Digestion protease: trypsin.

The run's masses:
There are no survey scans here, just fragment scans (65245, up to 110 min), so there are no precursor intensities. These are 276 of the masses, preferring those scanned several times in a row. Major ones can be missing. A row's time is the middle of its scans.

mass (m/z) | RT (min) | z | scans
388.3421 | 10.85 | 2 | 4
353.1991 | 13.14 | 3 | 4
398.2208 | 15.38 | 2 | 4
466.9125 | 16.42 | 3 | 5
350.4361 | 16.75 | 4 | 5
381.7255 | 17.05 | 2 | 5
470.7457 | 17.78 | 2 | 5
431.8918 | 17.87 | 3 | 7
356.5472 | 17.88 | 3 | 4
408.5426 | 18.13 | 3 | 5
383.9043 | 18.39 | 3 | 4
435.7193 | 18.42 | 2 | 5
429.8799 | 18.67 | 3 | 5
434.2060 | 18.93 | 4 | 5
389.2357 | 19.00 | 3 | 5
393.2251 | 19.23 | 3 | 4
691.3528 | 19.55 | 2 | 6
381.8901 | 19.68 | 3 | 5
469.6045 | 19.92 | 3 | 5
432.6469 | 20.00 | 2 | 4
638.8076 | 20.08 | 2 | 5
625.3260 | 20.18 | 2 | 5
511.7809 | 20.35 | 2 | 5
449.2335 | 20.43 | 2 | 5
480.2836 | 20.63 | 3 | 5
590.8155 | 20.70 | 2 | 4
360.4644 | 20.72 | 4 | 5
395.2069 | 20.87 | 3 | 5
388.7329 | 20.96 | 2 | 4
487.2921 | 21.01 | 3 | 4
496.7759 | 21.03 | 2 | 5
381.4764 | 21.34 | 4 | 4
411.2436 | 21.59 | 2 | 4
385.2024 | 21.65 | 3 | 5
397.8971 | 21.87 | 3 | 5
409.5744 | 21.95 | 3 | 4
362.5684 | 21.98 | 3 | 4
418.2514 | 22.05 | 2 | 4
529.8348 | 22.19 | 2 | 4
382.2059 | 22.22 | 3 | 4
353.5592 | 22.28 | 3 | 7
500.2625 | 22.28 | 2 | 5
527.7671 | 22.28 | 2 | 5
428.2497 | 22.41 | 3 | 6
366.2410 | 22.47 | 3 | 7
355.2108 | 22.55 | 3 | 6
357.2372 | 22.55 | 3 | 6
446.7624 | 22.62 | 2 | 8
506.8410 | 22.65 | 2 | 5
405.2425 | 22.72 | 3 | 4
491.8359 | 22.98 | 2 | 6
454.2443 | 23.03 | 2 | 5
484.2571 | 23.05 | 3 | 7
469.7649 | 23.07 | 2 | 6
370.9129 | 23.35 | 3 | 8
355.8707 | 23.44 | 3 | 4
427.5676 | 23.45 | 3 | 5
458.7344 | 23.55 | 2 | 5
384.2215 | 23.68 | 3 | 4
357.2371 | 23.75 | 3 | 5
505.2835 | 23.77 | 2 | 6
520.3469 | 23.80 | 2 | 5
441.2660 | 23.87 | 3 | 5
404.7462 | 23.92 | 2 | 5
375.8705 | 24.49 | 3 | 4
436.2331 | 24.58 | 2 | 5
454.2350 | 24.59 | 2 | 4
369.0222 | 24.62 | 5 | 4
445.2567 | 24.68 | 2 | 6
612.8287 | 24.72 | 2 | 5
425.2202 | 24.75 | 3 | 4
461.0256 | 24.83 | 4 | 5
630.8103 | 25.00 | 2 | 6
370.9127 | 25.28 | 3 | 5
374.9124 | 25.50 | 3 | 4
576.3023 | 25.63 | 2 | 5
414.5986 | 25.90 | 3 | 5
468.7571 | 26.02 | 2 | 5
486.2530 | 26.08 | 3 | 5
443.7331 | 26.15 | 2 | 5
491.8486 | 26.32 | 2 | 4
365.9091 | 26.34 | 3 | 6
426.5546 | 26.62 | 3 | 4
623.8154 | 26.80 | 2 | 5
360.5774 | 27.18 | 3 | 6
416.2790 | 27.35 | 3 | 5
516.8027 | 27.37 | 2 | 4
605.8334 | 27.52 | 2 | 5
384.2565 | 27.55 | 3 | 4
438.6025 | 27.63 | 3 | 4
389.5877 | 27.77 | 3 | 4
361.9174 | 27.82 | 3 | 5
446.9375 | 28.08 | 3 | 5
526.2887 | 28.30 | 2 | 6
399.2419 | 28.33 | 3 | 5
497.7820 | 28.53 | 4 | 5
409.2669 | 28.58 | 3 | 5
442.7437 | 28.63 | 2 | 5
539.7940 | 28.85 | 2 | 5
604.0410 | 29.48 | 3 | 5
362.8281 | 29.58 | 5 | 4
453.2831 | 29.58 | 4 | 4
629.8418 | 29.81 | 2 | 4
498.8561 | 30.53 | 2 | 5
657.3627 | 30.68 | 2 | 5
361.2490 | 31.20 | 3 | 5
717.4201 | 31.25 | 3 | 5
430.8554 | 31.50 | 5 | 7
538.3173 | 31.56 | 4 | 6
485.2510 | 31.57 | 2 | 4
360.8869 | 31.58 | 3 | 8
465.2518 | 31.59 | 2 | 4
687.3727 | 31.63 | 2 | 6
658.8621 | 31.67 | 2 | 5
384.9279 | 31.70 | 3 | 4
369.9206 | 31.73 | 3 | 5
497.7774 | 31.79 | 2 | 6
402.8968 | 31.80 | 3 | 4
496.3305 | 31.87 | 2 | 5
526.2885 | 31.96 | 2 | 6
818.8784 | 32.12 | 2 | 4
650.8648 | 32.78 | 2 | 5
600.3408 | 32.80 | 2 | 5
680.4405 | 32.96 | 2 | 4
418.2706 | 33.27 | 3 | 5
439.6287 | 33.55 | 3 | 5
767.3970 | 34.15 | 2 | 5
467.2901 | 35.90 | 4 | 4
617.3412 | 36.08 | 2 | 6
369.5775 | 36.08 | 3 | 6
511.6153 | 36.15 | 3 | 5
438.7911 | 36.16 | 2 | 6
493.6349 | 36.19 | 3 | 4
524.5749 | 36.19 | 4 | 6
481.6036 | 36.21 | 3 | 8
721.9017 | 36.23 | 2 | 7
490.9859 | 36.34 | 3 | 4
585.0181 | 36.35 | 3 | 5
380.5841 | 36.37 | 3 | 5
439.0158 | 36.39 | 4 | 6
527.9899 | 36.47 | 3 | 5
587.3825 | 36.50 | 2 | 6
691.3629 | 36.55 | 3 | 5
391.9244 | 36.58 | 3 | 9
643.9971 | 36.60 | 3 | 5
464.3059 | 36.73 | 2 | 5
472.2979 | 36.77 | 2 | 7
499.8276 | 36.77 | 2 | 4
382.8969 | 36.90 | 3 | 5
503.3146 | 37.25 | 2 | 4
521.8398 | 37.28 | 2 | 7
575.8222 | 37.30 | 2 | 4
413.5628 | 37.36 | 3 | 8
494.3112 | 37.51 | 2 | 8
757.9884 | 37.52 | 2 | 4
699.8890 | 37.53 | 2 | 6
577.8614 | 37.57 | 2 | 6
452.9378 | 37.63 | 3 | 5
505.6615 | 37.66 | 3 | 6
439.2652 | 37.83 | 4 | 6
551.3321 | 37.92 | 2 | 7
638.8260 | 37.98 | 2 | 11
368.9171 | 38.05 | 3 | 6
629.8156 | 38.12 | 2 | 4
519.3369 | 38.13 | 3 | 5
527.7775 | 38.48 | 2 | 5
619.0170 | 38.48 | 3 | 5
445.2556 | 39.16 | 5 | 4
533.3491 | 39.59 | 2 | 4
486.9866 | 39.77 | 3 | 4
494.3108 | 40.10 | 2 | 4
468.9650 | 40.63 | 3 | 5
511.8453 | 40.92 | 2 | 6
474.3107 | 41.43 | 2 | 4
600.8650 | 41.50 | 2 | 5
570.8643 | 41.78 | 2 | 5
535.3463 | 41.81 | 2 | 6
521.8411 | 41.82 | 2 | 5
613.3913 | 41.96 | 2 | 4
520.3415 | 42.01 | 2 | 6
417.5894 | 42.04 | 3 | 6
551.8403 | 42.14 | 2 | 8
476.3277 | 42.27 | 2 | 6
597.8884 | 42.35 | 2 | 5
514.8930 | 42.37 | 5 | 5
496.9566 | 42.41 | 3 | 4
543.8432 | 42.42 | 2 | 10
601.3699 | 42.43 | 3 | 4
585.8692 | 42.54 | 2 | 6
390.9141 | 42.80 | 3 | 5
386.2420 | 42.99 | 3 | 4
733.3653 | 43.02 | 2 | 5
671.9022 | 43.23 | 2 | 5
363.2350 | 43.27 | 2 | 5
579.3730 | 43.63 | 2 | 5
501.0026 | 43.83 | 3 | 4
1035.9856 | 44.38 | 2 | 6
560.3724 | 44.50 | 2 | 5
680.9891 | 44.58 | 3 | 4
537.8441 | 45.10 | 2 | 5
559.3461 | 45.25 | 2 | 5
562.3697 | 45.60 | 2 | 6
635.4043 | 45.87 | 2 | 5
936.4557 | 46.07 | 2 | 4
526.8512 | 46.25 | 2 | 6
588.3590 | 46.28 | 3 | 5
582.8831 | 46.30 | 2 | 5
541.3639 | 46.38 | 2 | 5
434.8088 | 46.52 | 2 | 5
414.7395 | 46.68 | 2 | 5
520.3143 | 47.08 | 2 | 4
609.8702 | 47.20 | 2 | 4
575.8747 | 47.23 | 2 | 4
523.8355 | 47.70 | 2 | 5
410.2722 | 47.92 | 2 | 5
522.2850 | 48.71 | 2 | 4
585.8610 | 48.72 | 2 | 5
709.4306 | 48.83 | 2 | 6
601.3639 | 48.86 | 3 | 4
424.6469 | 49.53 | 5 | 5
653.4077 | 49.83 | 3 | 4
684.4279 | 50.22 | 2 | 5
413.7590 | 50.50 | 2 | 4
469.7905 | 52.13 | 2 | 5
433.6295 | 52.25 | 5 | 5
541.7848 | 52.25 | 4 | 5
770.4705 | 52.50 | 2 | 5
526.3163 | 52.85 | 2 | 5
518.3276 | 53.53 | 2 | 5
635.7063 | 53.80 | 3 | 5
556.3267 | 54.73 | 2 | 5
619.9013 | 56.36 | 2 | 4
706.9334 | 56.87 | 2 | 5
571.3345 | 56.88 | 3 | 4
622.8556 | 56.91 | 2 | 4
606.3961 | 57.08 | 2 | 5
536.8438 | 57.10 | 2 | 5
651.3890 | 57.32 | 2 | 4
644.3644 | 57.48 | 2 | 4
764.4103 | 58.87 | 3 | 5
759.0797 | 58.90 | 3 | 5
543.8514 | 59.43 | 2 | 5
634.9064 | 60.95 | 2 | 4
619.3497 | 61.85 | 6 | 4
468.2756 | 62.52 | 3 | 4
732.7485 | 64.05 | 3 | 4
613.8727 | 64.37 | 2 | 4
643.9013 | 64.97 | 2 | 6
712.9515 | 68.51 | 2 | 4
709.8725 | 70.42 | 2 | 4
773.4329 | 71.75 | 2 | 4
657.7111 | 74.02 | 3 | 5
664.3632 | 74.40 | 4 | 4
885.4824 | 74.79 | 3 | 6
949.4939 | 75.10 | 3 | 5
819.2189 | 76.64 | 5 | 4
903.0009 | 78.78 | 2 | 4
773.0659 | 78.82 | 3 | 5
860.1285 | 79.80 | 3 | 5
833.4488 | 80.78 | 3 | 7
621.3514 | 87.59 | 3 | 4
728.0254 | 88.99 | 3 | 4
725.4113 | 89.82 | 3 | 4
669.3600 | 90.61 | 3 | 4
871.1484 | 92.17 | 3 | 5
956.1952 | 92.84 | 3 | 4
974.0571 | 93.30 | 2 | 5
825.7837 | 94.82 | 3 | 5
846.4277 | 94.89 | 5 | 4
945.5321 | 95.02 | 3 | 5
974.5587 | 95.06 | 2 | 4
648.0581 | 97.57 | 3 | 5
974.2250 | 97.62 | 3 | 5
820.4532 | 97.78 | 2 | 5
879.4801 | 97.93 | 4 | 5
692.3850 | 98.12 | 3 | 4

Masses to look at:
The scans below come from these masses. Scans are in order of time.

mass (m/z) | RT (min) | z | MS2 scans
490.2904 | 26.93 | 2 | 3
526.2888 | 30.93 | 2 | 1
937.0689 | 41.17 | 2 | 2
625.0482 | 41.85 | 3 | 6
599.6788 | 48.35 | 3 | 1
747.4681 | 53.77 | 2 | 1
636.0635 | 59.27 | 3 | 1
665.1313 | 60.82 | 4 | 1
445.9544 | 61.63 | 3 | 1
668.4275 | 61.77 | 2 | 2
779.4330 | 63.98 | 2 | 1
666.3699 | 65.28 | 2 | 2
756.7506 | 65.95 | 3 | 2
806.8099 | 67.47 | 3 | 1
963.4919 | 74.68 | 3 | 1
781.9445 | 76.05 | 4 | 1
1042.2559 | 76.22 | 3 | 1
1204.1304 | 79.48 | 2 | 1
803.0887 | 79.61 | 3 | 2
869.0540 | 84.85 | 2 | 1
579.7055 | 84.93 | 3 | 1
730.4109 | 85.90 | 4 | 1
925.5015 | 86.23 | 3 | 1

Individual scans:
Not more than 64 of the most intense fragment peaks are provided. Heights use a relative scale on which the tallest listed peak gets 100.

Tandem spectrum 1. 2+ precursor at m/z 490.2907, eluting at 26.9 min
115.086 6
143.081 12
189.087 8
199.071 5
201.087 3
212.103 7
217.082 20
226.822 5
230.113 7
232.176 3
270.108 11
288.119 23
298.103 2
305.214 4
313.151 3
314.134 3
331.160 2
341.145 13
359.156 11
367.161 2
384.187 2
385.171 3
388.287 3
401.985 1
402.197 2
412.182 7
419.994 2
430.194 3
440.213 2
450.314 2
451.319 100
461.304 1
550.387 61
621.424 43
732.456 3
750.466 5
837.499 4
Rank 1: AASEAVK[TMTpro] (very high)
Peak identities: y1 at 451.319, y2 at 550.387, y3 at 621.424, y4 at 750.466, y5 at 837.499, b2 at 143.081, b3 at 230.113, b4 at 359.156, b5 at 430.194, y4-H2O at 732.456, b3-H2O at 212.103, b4-H2O at 341.145, b5-H2O at 412.182, a2 at 115.086, a4 at 331.160, a5 at 402.197, SE-CO internal at 189.087, SE-H2O internal at 199.071, EA internal at 201.087, SE internal at 217.082, ASE-H2O internal at 270.108, ASE internal at 288.119, whole tag at 305.214

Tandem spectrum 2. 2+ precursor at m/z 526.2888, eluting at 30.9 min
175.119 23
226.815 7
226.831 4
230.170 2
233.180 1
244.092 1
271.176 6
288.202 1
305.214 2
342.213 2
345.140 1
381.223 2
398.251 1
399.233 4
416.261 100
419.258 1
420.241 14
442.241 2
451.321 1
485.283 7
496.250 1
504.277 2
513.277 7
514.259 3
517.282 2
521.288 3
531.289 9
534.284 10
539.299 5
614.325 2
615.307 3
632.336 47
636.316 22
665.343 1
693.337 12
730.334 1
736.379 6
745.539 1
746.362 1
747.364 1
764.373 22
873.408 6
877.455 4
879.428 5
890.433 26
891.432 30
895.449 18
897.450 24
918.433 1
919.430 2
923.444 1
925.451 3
Rank 1: [TMTpro]-DTN[Deamidated]GALR (very high)
Peak identities: y1 at 175.119, y2 at 288.202, y4 at 416.261, y5 at 531.289, y6 at 632.336, b1 at 420.241, b2 at 521.288, b3 at 636.316, b4 at 693.337, b5 at 764.373, b6 at 877.455, y2-NH3 at 271.176, y3-NH3 at 342.213, y4-H2O at 398.251, y4-NH3 at 399.233, y5-NH3 at 514.259, y6-H2O at 614.325, y6-NH3 at 615.307, b5-H2O at 746.362, a4 at 665.343, a5 at 736.379, parent-H2O²⁺ at 517.282, N[Deamidated]GA internal at 244.092, TN[Deamidated]GA internal at 345.140, whole tag at 305.214

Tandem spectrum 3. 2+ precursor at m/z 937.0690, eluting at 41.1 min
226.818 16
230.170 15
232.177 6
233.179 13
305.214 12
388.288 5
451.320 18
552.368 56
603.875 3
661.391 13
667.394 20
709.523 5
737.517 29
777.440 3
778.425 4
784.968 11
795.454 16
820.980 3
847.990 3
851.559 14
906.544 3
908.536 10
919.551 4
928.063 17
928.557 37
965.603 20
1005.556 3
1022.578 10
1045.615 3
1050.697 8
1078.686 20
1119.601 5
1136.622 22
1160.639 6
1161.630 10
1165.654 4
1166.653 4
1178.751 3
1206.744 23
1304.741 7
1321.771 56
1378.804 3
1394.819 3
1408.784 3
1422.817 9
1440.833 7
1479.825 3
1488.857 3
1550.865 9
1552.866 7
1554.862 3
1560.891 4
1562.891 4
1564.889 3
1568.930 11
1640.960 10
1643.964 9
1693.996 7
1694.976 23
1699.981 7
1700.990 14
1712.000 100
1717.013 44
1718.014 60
Rank 1: [TMTpro]-K[TMTpro]NNLQDTK[TMTpro] (very high)
Peak identities: y1 at 451.320, y2 at 552.368, y3 at 667.394, y4 at 795.454, y5 at 908.536, y6 at 1022.578, y7 at 1136.622, b1 at 737.517, b2 at 851.559, b3 at 965.603, b4 at 1078.686, b5 at 1206.744, b5²⁺ at 603.875, b6 at 1321.771, b6²⁺ at 661.391, b7 at 1422.817, y4-H2O at 777.440, y4-NH3 at 778.425, y6-NH3 at 1005.556, y7-NH3 at 1119.601, b6-NH3 at 1304.741, a1 at 709.523, a4 at 1050.697, a5 at 1178.751, a7 at 1394.819, parent-H2O²⁺ at 928.063, parent-NH3²⁺ at 928.557, whole tag at 305.214

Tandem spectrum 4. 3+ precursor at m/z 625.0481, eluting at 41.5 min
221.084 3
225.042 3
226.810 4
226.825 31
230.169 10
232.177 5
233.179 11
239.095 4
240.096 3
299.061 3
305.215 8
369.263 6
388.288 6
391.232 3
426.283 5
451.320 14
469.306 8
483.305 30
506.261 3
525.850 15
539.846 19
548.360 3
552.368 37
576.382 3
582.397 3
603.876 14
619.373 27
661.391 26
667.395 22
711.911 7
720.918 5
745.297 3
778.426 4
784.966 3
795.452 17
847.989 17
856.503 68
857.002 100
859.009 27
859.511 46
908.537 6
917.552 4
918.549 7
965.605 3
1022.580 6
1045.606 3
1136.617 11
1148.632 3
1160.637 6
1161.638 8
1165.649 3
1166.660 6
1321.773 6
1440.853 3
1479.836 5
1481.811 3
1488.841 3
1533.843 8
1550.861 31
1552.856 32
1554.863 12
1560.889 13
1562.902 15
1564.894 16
The same neutral mass as scan 3, at another charge and at about the same time. Recurring here: that scan's b6²⁺, y1, y2, y3, y4, y5, y6 and y7.
Rank 1: [TMTpro]-K[TMTpro]NNLQDTK[TMTpro] (very high)
Peak identities: y1 at 451.320, y2 at 552.368, y3 at 667.395, y4 at 795.452, y5 at 908.537, y6 at 1022.580, y7 at 1136.617, b1²⁺ at 369.263, b2²⁺ at 426.283, b3 at 965.605, b3²⁺ at 483.305, b4²⁺ at 539.846, b5²⁺ at 603.876, b6 at 1321.773, b6²⁺ at 661.391, b7²⁺ at 711.911, y4-NH3 at 778.426, parent-NH3³⁺ at 619.373, whole tag at 305.215

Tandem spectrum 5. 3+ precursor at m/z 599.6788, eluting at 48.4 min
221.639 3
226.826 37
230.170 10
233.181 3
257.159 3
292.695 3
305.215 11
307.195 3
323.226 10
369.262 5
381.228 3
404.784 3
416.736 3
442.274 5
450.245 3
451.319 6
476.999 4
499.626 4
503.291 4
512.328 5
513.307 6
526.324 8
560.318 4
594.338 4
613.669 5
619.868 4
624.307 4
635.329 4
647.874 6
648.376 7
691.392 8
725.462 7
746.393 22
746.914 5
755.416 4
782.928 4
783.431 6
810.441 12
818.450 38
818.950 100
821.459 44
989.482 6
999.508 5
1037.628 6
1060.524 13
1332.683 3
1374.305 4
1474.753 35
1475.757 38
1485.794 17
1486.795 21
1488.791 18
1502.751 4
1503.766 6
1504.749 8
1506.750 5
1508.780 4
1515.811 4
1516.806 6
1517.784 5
Rank 1: [TMTpro]-K[TMTpro]ANEWGSQIR (high)
Peak identities: y4 at 503.291, y5 at 560.318, y6 at 746.393, y8 at 989.482, y9 at 1060.524, b1²⁺ at 369.262, b2²⁺ at 404.784, b4²⁺ at 526.324, b6²⁺ at 647.874, b7²⁺ at 691.392, b8²⁺ at 755.416, b8-NH3²⁺ at 746.914, whole tag at 305.215, b6²⁺ isotope at 648.376

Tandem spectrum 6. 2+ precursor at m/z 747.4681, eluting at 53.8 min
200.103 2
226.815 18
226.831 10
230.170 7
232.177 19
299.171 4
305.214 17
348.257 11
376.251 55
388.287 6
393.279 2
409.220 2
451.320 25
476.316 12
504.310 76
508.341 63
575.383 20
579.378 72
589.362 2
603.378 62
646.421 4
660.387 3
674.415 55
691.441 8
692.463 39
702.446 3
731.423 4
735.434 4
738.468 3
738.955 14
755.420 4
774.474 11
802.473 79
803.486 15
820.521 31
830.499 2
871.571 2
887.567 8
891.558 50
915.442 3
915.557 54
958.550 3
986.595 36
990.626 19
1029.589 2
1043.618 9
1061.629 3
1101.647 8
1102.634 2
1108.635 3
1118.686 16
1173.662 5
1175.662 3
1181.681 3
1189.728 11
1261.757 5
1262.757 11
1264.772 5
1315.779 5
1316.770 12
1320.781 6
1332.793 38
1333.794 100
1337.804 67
Rank 1: [TMTpro]-AQVAQIAGK[TMTpro] (very high)
Peak identities: y1 at 451.320, y2 at 508.341, y3 at 579.378, y4 at 692.463, y5 at 820.521, y6 at 891.558, y7 at 990.626, y8 at 1118.686, b1 at 376.251, b2 at 504.310, b3 at 603.378, b4 at 674.415, b5 at 802.473, b6 at 915.557, b7 at 986.595, b8 at 1043.618, a1 at 348.257, a2 at 476.316, a3 at 575.383, a4 at 646.421, a5 at 774.474, a6 at 887.567, parent-H2O²⁺ at 738.468, parent-NH3²⁺ at 738.955, AQ internal at 200.103, QVA internal at 299.171, whole tag at 305.214

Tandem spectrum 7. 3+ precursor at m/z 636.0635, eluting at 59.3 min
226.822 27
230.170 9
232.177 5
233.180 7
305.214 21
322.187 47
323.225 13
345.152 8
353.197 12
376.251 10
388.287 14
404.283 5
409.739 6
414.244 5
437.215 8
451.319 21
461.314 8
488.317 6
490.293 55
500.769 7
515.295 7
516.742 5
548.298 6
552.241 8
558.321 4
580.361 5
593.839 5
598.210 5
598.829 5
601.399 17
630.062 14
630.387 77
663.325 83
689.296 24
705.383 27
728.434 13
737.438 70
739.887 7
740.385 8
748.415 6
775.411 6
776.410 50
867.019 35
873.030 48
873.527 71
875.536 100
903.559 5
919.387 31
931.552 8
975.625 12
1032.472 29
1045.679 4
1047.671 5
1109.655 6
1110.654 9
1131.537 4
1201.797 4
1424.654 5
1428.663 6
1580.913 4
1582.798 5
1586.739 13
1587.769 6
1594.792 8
Rank 1: [TMTpro]-REDLIPSALRK[TMTpro] (very high)
Peak identities: y1 at 451.319, y6 at 975.625, y6²⁺ at 488.317, y8 at 1201.797, y8²⁺ at 601.399, b1 at 461.314, b3 at 705.383, b3²⁺ at 353.197, b4²⁺ at 409.739, b5 at 931.552, b7²⁺ at 558.321, b8²⁺ at 593.839, b10²⁺ at 728.434, a5 at 903.559, parent-H2O³⁺ at 630.062, parent-NH3³⁺ at 630.387, whole tag at 305.214
Apparently also in the isolation window: [TMTpro]-GGEDLVLTEHDDFR (3+), giving y2 at 322.187, y3 at 437.215, b3 at 548.298, y4 at 552.241, b4 at 663.325, y5 at 689.296, b5 at 776.410, y7 at 919.387, y8 at 1032.472, y9 at 1131.537

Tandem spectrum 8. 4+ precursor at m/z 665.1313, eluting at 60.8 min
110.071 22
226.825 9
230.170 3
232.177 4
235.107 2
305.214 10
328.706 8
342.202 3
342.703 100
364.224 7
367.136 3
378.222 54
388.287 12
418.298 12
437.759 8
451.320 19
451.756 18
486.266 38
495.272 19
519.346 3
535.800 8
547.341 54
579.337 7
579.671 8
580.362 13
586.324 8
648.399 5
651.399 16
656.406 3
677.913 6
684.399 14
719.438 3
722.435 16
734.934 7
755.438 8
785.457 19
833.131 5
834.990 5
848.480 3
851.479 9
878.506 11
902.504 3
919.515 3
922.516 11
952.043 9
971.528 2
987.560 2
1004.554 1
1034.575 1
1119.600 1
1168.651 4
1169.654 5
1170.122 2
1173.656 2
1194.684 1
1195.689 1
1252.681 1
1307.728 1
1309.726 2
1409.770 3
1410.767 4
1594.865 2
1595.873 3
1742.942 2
Rank 1: [TMTpro]-LEHAFSVTNK[TMTpro]AEAAEK[TMTpro] (very high)
Peak identities: y1 at 451.320, y2 at 580.362, y3 at 651.399, y4 at 722.435, y5 at 851.479, y6 at 922.516, y7²⁺ at 677.913, y8²⁺ at 734.934, y9²⁺ at 785.457, y10²⁺ at 834.990, y11²⁺ at 878.506, y12²⁺ at 952.043, y13²⁺ at 987.560, b1 at 418.298, b2 at 547.341, b3 at 684.399, b3²⁺ at 342.703, b4 at 755.438, b4²⁺ at 378.222, b5 at 902.504, b5²⁺ at 451.756, b6²⁺ at 495.272, b10³⁺ at 579.337, b6-H2O at 971.528, b6-H2O²⁺ at 486.266, b7-H2O²⁺ at 535.800, b8-H2O²⁺ at 586.324, a2 at 519.346, a3 at 656.406, FS internal at 235.107, TNK[TMTpro] internal at 648.399, TNK[TMTpro]A internal at 719.438, imm. H at 110.071, whole tag at 305.214, b10³⁺ isotope at 579.671

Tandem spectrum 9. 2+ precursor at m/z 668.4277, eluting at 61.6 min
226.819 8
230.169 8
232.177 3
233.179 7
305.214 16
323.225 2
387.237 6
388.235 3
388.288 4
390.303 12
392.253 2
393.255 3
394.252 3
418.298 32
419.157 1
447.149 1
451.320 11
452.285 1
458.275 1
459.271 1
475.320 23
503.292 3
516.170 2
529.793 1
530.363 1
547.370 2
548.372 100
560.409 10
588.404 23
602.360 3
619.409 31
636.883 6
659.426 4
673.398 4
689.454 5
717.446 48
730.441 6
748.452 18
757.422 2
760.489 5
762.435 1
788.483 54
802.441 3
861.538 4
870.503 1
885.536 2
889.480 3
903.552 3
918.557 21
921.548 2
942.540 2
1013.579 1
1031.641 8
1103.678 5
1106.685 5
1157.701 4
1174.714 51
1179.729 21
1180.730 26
Rank 1: [TMTpro]-LGIEAPK[TMTpro] (very high)
Peak identities: y1 at 451.320, y2 at 548.372, y3 at 619.409, y4 at 748.452, y5 at 861.538, y6 at 918.557, b1 at 418.298, b2 at 475.320, b3 at 588.404, b4 at 717.446, b5 at 788.483, b6 at 885.536, y2-H2O at 530.363, y4-H2O at 730.441, a1 at 390.303, a3 at 560.409, a4 at 689.454, a5 at 760.489, parent-H2O²⁺ at 659.426, whole tag at 305.214

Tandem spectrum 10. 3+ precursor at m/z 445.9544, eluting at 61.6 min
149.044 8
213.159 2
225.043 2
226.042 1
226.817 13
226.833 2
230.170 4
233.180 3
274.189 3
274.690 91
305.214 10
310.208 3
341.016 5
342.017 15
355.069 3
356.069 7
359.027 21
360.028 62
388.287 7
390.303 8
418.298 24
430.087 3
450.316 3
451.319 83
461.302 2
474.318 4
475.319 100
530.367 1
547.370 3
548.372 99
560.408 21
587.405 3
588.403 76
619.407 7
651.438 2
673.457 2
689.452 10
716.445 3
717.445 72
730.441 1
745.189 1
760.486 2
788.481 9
The same neutral mass as scan 9, at another charge and at about the same time. The peaks in common include scan 9's b1, b2, b3, b4, b5, y1, y2 and y3.
Rank 1: [TMTpro]-LGIEAPK[TMTpro] (high)
Peak identities: y1 at 451.319, y2 at 548.372, y2²⁺ at 274.690, y3 at 619.407, y3²⁺ at 310.208, b1 at 418.298, b2 at 475.319, b3 at 588.403, b4 at 717.445, b5 at 788.481, y4-H2O at 730.441, a1 at 390.303, a3 at 560.408, a4 at 689.452, a5 at 760.486, whole tag at 305.214

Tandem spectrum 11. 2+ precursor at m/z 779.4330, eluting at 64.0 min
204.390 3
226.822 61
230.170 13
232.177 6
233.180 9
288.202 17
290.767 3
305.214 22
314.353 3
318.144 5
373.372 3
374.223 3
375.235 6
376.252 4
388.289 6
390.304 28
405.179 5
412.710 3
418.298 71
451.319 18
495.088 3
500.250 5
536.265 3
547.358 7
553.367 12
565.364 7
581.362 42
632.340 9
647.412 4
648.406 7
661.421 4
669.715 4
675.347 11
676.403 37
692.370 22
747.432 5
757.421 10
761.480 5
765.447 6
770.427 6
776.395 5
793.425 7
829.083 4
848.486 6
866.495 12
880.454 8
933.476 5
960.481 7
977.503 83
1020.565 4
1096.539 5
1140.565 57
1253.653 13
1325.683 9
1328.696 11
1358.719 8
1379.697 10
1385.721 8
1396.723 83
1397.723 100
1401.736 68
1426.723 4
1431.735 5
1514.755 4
Rank 1: [TMTpro]-LYPSTPGYSLR (very high)
Peak identities: y2 at 288.202, y3 at 375.235, y6 at 692.370, y7 at 793.425, y8 at 880.454, y9 at 977.503, y10 at 1140.565, b1 at 418.298, b2 at 581.362, b4 at 765.447, b5 at 866.495, b7 at 1020.565, y6-NH3 at 675.347, y7-NH3 at 776.395, y9-NH3 at 960.481, b4-H2O at 747.432, b5-H2O at 848.486, a1 at 390.304, a2 at 553.367, parent-H2O²⁺ at 770.427, PGY internal at 318.144, PGYS internal at 405.179, whole tag at 305.214

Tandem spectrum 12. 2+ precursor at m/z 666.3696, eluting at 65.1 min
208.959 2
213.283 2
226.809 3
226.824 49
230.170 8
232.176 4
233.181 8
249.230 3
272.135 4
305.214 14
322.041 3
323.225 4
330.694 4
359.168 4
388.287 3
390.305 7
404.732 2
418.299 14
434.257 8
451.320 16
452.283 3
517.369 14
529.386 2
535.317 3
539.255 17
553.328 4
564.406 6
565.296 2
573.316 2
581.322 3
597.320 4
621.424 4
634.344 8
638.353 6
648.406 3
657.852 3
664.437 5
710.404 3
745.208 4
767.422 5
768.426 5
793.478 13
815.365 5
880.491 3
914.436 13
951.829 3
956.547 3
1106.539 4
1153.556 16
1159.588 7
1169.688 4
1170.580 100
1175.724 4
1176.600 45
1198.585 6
Rank 1: [TMTpro]-IVFEYSNR (very high)
Peak identities: y4 at 539.255, y6 at 815.365, y7 at 914.436, b1 at 418.299, b2 at 517.369, b3 at 664.437, b4 at 793.478, b5 at 956.547, y2-NH3 at 272.135, y3-NH3 at 359.168, a1 at 390.305, parent-NH3²⁺ at 657.852, whole tag at 305.214

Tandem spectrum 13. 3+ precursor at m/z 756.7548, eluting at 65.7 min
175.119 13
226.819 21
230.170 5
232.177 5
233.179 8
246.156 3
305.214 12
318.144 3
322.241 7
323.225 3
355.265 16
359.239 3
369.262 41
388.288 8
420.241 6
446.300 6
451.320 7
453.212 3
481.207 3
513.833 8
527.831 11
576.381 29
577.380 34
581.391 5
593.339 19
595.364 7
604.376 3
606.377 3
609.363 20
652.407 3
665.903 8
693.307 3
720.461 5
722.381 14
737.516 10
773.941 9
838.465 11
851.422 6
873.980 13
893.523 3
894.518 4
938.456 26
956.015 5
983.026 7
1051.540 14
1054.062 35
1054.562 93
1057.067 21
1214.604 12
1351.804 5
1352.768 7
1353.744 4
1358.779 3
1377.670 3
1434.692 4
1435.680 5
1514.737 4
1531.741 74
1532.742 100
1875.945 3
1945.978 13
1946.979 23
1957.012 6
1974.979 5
Rank 1: [TMTpro]-K[TMTpro]PGYYLSEEAYIAR (very high)
Peak identities: y1 at 175.119, y2 at 246.156, y3 at 359.239, y5 at 593.339, y6 at 722.381, y7 at 851.422, y8 at 938.456, y9 at 1051.540, y10 at 1214.604, y11 at 1377.670, y12 at 1434.692, y13 at 1531.741, b1 at 737.516, b1²⁺ at 369.262, b3²⁺ at 446.300, b4²⁺ at 527.831, b5²⁺ at 609.363, b6²⁺ at 665.903, b8²⁺ at 773.941, b9²⁺ at 838.465, b10²⁺ at 873.980, PGY internal at 318.144, PGYY internal at 481.207, whole tag at 305.214, y13 isotope at 1532.742

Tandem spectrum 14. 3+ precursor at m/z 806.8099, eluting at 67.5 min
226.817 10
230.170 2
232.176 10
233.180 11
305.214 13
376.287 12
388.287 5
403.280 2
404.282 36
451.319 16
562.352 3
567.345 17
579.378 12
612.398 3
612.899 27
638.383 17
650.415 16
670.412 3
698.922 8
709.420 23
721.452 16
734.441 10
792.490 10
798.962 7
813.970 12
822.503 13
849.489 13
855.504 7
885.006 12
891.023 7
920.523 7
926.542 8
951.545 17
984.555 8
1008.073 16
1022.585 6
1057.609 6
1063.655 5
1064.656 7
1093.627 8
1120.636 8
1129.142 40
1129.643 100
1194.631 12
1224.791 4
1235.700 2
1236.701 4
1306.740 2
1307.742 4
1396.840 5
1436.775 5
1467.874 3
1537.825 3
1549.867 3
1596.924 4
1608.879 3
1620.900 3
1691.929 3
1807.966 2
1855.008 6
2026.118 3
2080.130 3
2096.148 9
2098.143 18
Rank 1: [TMTpro]-VYAAIEAGDK[TMTpro]AAAQK[TMTpro] (very high)
Peak identities: y1 at 451.319, y2 at 579.378, y3 at 650.415, y4 at 721.452, y5 at 792.490, y6 at 1224.791, y6²⁺ at 612.899, y7²⁺ at 670.412, y8 at 1396.840, y8²⁺ at 698.922, y9 at 1467.874, y9²⁺ at 734.441, y10 at 1596.924, y10²⁺ at 798.962, y11²⁺ at 855.504, y12²⁺ at 891.023, y13²⁺ at 926.542, y14²⁺ at 1008.073, b1 at 404.282, b2 at 567.345, b3 at 638.383, b4 at 709.420, b5 at 822.503, b6 at 951.545, b7 at 1022.585, b9 at 1194.631, b10²⁺ at 813.970, b11²⁺ at 849.489, b12²⁺ at 885.006, b13²⁺ at 920.523, b14²⁺ at 984.555, y2-NH3 at 562.352, a1 at 376.287, whole tag at 305.214

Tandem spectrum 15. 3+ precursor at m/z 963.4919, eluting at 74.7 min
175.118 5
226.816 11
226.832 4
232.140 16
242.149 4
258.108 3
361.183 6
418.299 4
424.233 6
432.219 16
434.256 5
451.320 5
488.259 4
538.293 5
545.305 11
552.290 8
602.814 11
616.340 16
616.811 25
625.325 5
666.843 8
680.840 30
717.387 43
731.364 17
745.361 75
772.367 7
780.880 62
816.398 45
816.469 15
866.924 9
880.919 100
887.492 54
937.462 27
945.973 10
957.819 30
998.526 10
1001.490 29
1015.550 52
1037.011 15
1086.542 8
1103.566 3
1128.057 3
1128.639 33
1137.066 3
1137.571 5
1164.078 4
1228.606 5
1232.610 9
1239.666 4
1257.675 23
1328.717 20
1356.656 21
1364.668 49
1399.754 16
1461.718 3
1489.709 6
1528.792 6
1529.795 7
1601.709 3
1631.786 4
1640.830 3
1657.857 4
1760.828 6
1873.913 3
Rank 1: [TMTpro]-ERQEQQEQEAAELQAVTAIAEGR (very high)
Peak identities: y1 at 175.118, y2 at 232.140, y3 at 361.183, y4 at 432.219, y5 at 545.305, y6 at 616.340, y7 at 717.387, y9 at 887.492, y10 at 1015.550, y11 at 1128.639, y12 at 1257.675, y13 at 1328.717, y14 at 1399.754, y15 at 1528.792, b1 at 434.256, b4²⁺ at 424.233, b5²⁺ at 488.259, b6 at 1103.566, b6²⁺ at 552.290, b7 at 1232.610, b7²⁺ at 616.811, b8²⁺ at 680.840, b9 at 1489.709, b9²⁺ at 745.361, b10²⁺ at 780.880, b11 at 1631.786, b11²⁺ at 816.398, b12 at 1760.828, b12²⁺ at 880.919, b13 at 1873.913, b13²⁺ at 937.462, b14²⁺ at 1001.490, b15²⁺ at 1037.011, b16²⁺ at 1086.542, b17²⁺ at 1137.066, y10-NH3 at 998.526, y12-H2O at 1239.666, b10-NH3²⁺ at 772.367, b17-H2O²⁺ at 1128.057, b18-NH3²⁺ at 1164.078, a9 at 1461.718, parent-NH3³⁺ at 957.819, LQ internal at 242.149, QE internal at 258.108, b17²⁺ isotope at 1137.571, y15 isotope at 1529.795

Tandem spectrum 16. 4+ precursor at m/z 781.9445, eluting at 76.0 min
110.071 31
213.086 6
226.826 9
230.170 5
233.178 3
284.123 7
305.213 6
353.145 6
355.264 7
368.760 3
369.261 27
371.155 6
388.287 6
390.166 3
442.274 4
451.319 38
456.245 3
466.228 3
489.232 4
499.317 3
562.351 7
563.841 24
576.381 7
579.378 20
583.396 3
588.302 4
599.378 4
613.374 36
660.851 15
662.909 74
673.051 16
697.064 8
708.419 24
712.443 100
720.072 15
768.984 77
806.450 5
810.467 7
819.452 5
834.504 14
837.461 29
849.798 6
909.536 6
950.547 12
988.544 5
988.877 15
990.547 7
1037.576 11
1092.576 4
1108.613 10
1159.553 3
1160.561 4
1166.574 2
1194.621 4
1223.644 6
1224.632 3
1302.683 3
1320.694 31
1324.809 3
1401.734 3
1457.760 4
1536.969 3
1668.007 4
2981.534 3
Rank 1: [TMTpro]-K[TMTpro]PYEVVVLMHPDASLEEQK[TMTpro] (very high)
Peak identities: y1 at 451.319, y2 at 579.378, y3 at 708.419, y4 at 837.461, y5 at 950.547, y6 at 1037.576, y7 at 1108.613, y8 at 1223.644, y9 at 1320.694, y9²⁺ at 660.851, y10 at 1457.760, y18²⁺ at 1194.621, b1²⁺ at 369.261, b3²⁺ at 499.317, b4²⁺ at 563.841, b5²⁺ at 613.374, b6 at 1324.809, b6²⁺ at 662.909, b7²⁺ at 712.443, b8 at 1536.969, b8²⁺ at 768.984, b9 at 1668.007, b9²⁺ at 834.504, b12³⁺ at 673.051, b16³⁺ at 806.450, y2-NH3 at 562.351, y4-H2O at 819.452, y9-H2O at 1302.683, PD internal at 213.086, PDA internal at 284.123, PDAS internal at 371.155, PYE internal at 390.166, PYEV internal at 489.232, PYEVV internal at 588.302, imm. H at 110.071, whole tag at 305.213

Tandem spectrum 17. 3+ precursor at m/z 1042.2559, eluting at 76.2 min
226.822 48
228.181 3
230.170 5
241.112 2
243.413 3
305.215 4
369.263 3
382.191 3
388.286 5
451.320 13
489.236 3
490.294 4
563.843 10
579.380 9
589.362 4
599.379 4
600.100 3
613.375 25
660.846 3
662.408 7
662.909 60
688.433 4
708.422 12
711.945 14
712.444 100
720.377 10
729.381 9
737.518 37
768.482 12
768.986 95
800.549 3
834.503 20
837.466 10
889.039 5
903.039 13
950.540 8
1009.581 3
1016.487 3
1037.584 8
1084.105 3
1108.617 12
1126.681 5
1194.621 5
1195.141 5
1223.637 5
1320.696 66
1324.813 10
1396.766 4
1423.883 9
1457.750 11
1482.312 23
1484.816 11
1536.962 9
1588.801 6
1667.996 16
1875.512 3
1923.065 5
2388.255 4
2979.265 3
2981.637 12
Same neutral mass as scan 16, at another charge and at about the same time. The peaks in common include scan 16's y5, y6, y7, y8, y9, y9²⁺, y10 and y18²⁺.
Rank 1: [TMTpro]-K[TMTpro]PYEVVVLMHPDASLEEQK[TMTpro] (very high)
Peak identities: y1 at 451.320, y2 at 579.380, y3 at 708.422, y4 at 837.466, y5 at 950.540, y6 at 1037.584, y7 at 1108.617, y8 at 1223.637, y9 at 1320.696, y9²⁺ at 660.846, y10 at 1457.750, y10²⁺ at 729.381, y11 at 1588.801, y18 at 2388.255, y18²⁺ at 1194.621, b1 at 737.518, b1²⁺ at 369.263, b4 at 1126.681, b4²⁺ at 563.843, b5²⁺ at 613.375, b6 at 1324.813, b6²⁺ at 662.909, b7 at 1423.883, b7²⁺ at 712.444, b8 at 1536.962, b8²⁺ at 768.986, b9 at 1667.996, b9²⁺ at 834.503, b10²⁺ at 903.039, y10-H2O²⁺ at 720.377, LMH internal at 382.191, PYEV internal at 489.236, whole tag at 305.215

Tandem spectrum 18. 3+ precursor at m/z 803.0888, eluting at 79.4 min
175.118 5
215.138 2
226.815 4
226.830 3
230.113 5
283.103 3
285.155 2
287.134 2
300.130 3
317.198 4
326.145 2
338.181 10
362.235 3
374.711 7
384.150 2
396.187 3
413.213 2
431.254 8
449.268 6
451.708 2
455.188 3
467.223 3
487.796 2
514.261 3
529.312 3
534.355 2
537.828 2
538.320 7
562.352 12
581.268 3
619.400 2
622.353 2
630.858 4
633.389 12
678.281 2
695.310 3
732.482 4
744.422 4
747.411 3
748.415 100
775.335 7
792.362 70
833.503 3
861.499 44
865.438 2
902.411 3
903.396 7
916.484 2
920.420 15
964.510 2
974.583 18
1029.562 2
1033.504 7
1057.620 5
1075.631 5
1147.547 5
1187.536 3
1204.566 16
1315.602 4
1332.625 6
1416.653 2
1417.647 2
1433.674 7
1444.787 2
Rank 1: [TMTpro]-GSLADILTQGNLQPNNEYR (very high)
Peak identities: y1 at 175.118, y2 at 338.181, y3 at 467.223, y4 at 581.268, y5 at 695.310, y6 at 792.362, y7 at 920.420, y8 at 1033.504, y9 at 1147.547, y10 at 1204.566, y11 at 1332.625, y12 at 1433.674, b1 at 362.235, b2 at 449.268, b3 at 562.352, b4 at 633.389, b5 at 748.415, b6 at 861.499, b7 at 974.583, b8 at 1075.631, y5-NH3 at 678.281, y6-NH3 at 775.335, y7-H2O at 902.411, y7-NH3 at 903.396, y7-H2O²⁺ at 451.708, y10-NH3 at 1187.536, y11-NH3 at 1315.602, y12-NH3 at 1416.653, b2-H2O at 431.254, b8-H2O at 1057.620, a3 at 534.355, a6 at 833.503, LT internal at 215.138, TQ internal at 230.113, GNL internal at 285.155, TQG internal at 287.134, QGN internal at 300.130, PNN internal at 326.145, QGNL internal at 413.213, PNNE internal at 455.188, y12-NH3 isotope at 1417.647

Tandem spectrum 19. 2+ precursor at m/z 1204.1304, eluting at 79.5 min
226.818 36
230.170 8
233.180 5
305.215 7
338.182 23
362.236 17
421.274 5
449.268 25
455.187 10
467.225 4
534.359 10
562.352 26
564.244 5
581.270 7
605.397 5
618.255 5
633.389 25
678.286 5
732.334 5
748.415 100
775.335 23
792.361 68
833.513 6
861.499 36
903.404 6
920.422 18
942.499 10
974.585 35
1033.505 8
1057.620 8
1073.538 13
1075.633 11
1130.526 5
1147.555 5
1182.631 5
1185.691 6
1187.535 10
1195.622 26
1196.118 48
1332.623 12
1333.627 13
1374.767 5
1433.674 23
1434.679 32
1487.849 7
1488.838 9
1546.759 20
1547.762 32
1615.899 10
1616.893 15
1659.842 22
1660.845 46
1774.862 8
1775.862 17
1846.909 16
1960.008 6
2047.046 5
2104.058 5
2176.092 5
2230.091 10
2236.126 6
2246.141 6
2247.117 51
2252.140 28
The same neutral mass as scan 18, in a different charge state and at about the same time. Shared peaks include that scan's y3, y4, y6, y7, y8, y9, y11 and y12.
Rank 1: [TMTpro]-GSLADILTQGNLQPNNEYR (very high)
Peak identities: y2 at 338.182, y3 at 467.225, y4 at 581.270, y6 at 792.361, y7 at 920.422, y8 at 1033.505, y9 at 1147.555, y11 at 1332.623, y12 at 1433.674, y13 at 1546.759, y14 at 1659.842, y15 at 1774.862, b1 at 362.236, b2 at 449.268, b3 at 562.352, b4 at 633.389, b5 at 748.415, b6 at 861.499, b7 at 974.585, b8 at 1075.633, b11 at 1374.767, b12 at 1487.849, b13 at 1615.899, y4-NH3 at 564.244, y5-NH3 at 678.286, y6-NH3 at 775.335, y9-NH3 at 1130.526, y10-NH3 at 1187.535, b8-H2O at 1057.620, a2 at 421.274, a3 at 534.359, a4 at 605.397, parent-NH3²⁺ at 1195.622, PNNE internal at 455.187, PNNEY internal at 618.255, whole tag at 305.215, parent-NH3²⁺ isotope at 1196.118, y11 isotope at 1333.627, y12 isotope at 1434.679, y13 isotope at 1547.762, b13 isotope at 1616.893, y15 isotope at 1775.862

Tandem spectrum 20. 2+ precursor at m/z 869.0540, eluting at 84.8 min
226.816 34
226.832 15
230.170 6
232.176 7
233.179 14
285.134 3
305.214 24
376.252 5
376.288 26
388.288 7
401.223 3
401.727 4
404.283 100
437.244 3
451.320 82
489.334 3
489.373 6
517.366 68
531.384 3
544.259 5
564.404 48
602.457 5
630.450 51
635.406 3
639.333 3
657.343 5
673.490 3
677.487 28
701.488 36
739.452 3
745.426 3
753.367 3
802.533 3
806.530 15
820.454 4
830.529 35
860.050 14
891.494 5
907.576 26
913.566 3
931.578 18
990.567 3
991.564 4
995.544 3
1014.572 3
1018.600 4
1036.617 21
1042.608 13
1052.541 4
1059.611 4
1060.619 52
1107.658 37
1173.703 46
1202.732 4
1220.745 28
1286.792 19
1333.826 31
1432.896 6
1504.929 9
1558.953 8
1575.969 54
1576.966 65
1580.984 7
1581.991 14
Rank 1: [TMTpro]-VILAETEILK[TMTpro] (very high)
Peak identities: y1 at 451.320, y2 at 564.404, y3 at 677.487, y4 at 806.530, y5 at 907.576, y6 at 1036.617, y7 at 1107.658, y8 at 1220.745, y9 at 1333.826, b1 at 404.283, b2 at 517.366, b3 at 630.450, b4 at 701.488, b5 at 830.529, b6 at 931.578, b7 at 1060.619, b8 at 1173.703, b9 at 1286.792, y8-H2O at 1202.732, b6-H2O at 913.566, b7-H2O at 1042.608, a1 at 376.288, a2 at 489.373, a3 at 602.457, a4 at 673.490, a5 at 802.533, parent-H2O²⁺ at 860.050, whole tag at 305.214

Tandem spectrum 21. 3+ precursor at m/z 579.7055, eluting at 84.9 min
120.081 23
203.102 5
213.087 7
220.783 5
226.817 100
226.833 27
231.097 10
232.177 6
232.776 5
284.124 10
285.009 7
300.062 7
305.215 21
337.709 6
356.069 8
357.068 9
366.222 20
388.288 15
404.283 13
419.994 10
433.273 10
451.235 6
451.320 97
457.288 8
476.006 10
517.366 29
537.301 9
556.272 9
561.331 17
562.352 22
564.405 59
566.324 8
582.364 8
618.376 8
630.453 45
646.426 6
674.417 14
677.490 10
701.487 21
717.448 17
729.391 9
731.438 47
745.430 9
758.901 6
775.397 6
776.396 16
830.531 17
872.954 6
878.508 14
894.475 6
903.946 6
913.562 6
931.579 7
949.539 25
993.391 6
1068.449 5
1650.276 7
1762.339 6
Same neutral mass as scan 20, at another charge and at about the same time. Shared peaks include scan 20's b2, b3, b4, b5, b6, y1, y2 and y3.
Rank 1: [TMTpro]-VILAETEILK[TMTpro] (very high)
Peak identities: y1 at 451.320, y2 at 564.405, y3 at 677.490, b1 at 404.283, b2 at 517.366, b3 at 630.453, b4 at 701.487, b5 at 830.531, b6 at 931.579, b6-H2O at 913.562, whole tag at 305.215

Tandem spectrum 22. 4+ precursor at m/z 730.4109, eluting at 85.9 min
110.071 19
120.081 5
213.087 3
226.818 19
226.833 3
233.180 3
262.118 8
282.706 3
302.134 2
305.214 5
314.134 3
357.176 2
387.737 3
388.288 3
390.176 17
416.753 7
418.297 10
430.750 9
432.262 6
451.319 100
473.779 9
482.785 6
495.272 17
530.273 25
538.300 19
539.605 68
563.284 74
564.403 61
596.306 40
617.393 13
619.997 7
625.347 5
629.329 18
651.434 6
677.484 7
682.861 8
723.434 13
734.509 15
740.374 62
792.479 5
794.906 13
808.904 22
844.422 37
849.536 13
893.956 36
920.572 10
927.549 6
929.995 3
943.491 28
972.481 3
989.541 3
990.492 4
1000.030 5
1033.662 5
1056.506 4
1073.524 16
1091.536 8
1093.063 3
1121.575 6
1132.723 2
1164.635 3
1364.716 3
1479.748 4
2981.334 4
Rank 1: [TMTpro]-IFTGHEFLDDHAVVIADGLIK[TMTpro] (very high)
Peak identities: y1 at 451.319, y2 at 564.403, y2²⁺ at 282.706, y3 at 677.484, y4 at 734.509, y5 at 849.536, y6 at 920.572, y7 at 1033.662, y8 at 1132.723, b1 at 418.297, b4 at 723.434, b5²⁺ at 430.750, b6 at 989.541, b6²⁺ at 495.272, b8²⁺ at 625.347, b9 at 1364.716, b9²⁺ at 682.861, b10 at 1479.748, b10²⁺ at 740.374, b11²⁺ at 808.904, b11³⁺ at 539.605, b12²⁺ at 844.422, b12³⁺ at 563.284, b13²⁺ at 893.956, b13³⁺ at 596.306, b14²⁺ at 943.491, b14³⁺ at 629.329, b15²⁺ at 1000.030, b17²⁺ at 1093.063, b18²⁺ at 1121.575, y5-NH3²⁺ at 416.753, IADG internal at 357.176, imm. H at 110.071, imm. F at 120.081, whole tag at 305.214
Apparently also in the isolation window: [TMTpro]-ITSSVATEAVFELSK[TMTpro] (3+), giving y3 at 651.434, b5 at 792.479, y5 at 927.549, b9 at 1164.635

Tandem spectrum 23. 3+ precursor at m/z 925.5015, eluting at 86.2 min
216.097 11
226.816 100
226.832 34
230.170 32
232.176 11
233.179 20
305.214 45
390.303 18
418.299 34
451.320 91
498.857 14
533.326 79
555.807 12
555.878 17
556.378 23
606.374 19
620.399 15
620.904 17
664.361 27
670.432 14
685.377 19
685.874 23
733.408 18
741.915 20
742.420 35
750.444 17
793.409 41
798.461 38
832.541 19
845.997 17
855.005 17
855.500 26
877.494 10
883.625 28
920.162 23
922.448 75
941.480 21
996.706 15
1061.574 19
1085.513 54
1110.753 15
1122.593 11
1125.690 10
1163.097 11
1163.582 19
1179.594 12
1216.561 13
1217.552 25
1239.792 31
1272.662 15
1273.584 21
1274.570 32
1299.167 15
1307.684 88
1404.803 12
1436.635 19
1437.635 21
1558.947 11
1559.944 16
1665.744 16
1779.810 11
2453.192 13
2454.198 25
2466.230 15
Rank 1: [TMTpro]-LDMEEYMGYVENLK[TMTpro]K[TMTpro] (very high)
Peak identities: y1 at 451.320, y2 at 883.625, y3 at 996.706, y3²⁺ at 498.857, y4 at 1110.753, y4²⁺ at 555.878, y5 at 1239.792, y5²⁺ at 620.399, y8 at 1558.947, b1 at 418.299, b2 at 533.326, b3 at 664.361, b4 at 793.409, b5 at 922.448, b6 at 1085.513, b7 at 1216.561, b8 at 1273.584, b9 at 1436.635, a1 at 390.303, whole tag at 305.214, y4²⁺ isotope at 556.378, y5²⁺ isotope at 620.904, b9 isotope at 1437.635, y8 isotope at 1559.944

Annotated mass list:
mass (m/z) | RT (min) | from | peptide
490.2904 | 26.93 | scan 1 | AASEAVK[TMTpro]
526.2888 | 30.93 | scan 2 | [TMTpro]-DTN[Deamidated]GALR
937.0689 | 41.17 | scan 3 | [TMTpro]-K[TMTpro]NNLQDTK[TMTpro]
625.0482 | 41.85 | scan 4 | [TMTpro]-K[TMTpro]NNLQDTK[TMTpro]
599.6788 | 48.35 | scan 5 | [TMTpro]-K[TMTpro]ANEWGSQIR
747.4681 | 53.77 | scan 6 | [TMTpro]-AQVAQIAGK[TMTpro]
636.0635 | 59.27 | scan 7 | [TMTpro]-REDLIPSALRK[TMTpro]
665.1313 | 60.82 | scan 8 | [TMTpro]-LEHAFSVTNK[TMTpro]AEAAEK[TMTpro]
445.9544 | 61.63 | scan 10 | [TMTpro]-LGIEAPK[TMTpro]
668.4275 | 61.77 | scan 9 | [TMTpro]-LGIEAPK[TMTpro]
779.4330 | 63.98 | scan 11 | [TMTpro]-LYPSTPGYSLR
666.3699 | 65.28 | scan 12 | [TMTpro]-IVFEYSNR
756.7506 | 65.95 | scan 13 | [TMTpro]-K[TMTpro]PGYYLSEEAYIAR
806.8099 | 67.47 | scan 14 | [TMTpro]-VYAAIEAGDK[TMTpro]AAAQK[TMTpro]
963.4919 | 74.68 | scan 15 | [TMTpro]-ERQEQQEQEAAELQAVTAIAEGR
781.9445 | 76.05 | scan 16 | [TMTpro]-K[TMTpro]PYEVVVLMHPDASLEEQK[TMTpro]
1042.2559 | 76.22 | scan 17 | [TMTpro]-K[TMTpro]PYEVVVLMHPDASLEEQK[TMTpro]
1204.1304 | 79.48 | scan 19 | [TMTpro]-GSLADILTQGNLQPNNEYR
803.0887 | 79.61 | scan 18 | [TMTpro]-GSLADILTQGNLQPNNEYR
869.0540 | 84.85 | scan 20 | [TMTpro]-VILAETEILK[TMTpro]
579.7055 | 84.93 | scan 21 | [TMTpro]-VILAETEILK[TMTpro]
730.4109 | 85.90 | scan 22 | [TMTpro]-IFTGHEFLDDHAVVIADGLIK[TMTpro]
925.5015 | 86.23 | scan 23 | [TMTpro]-LDMEEYMGYVENLK[TMTpro]K[TMTpro]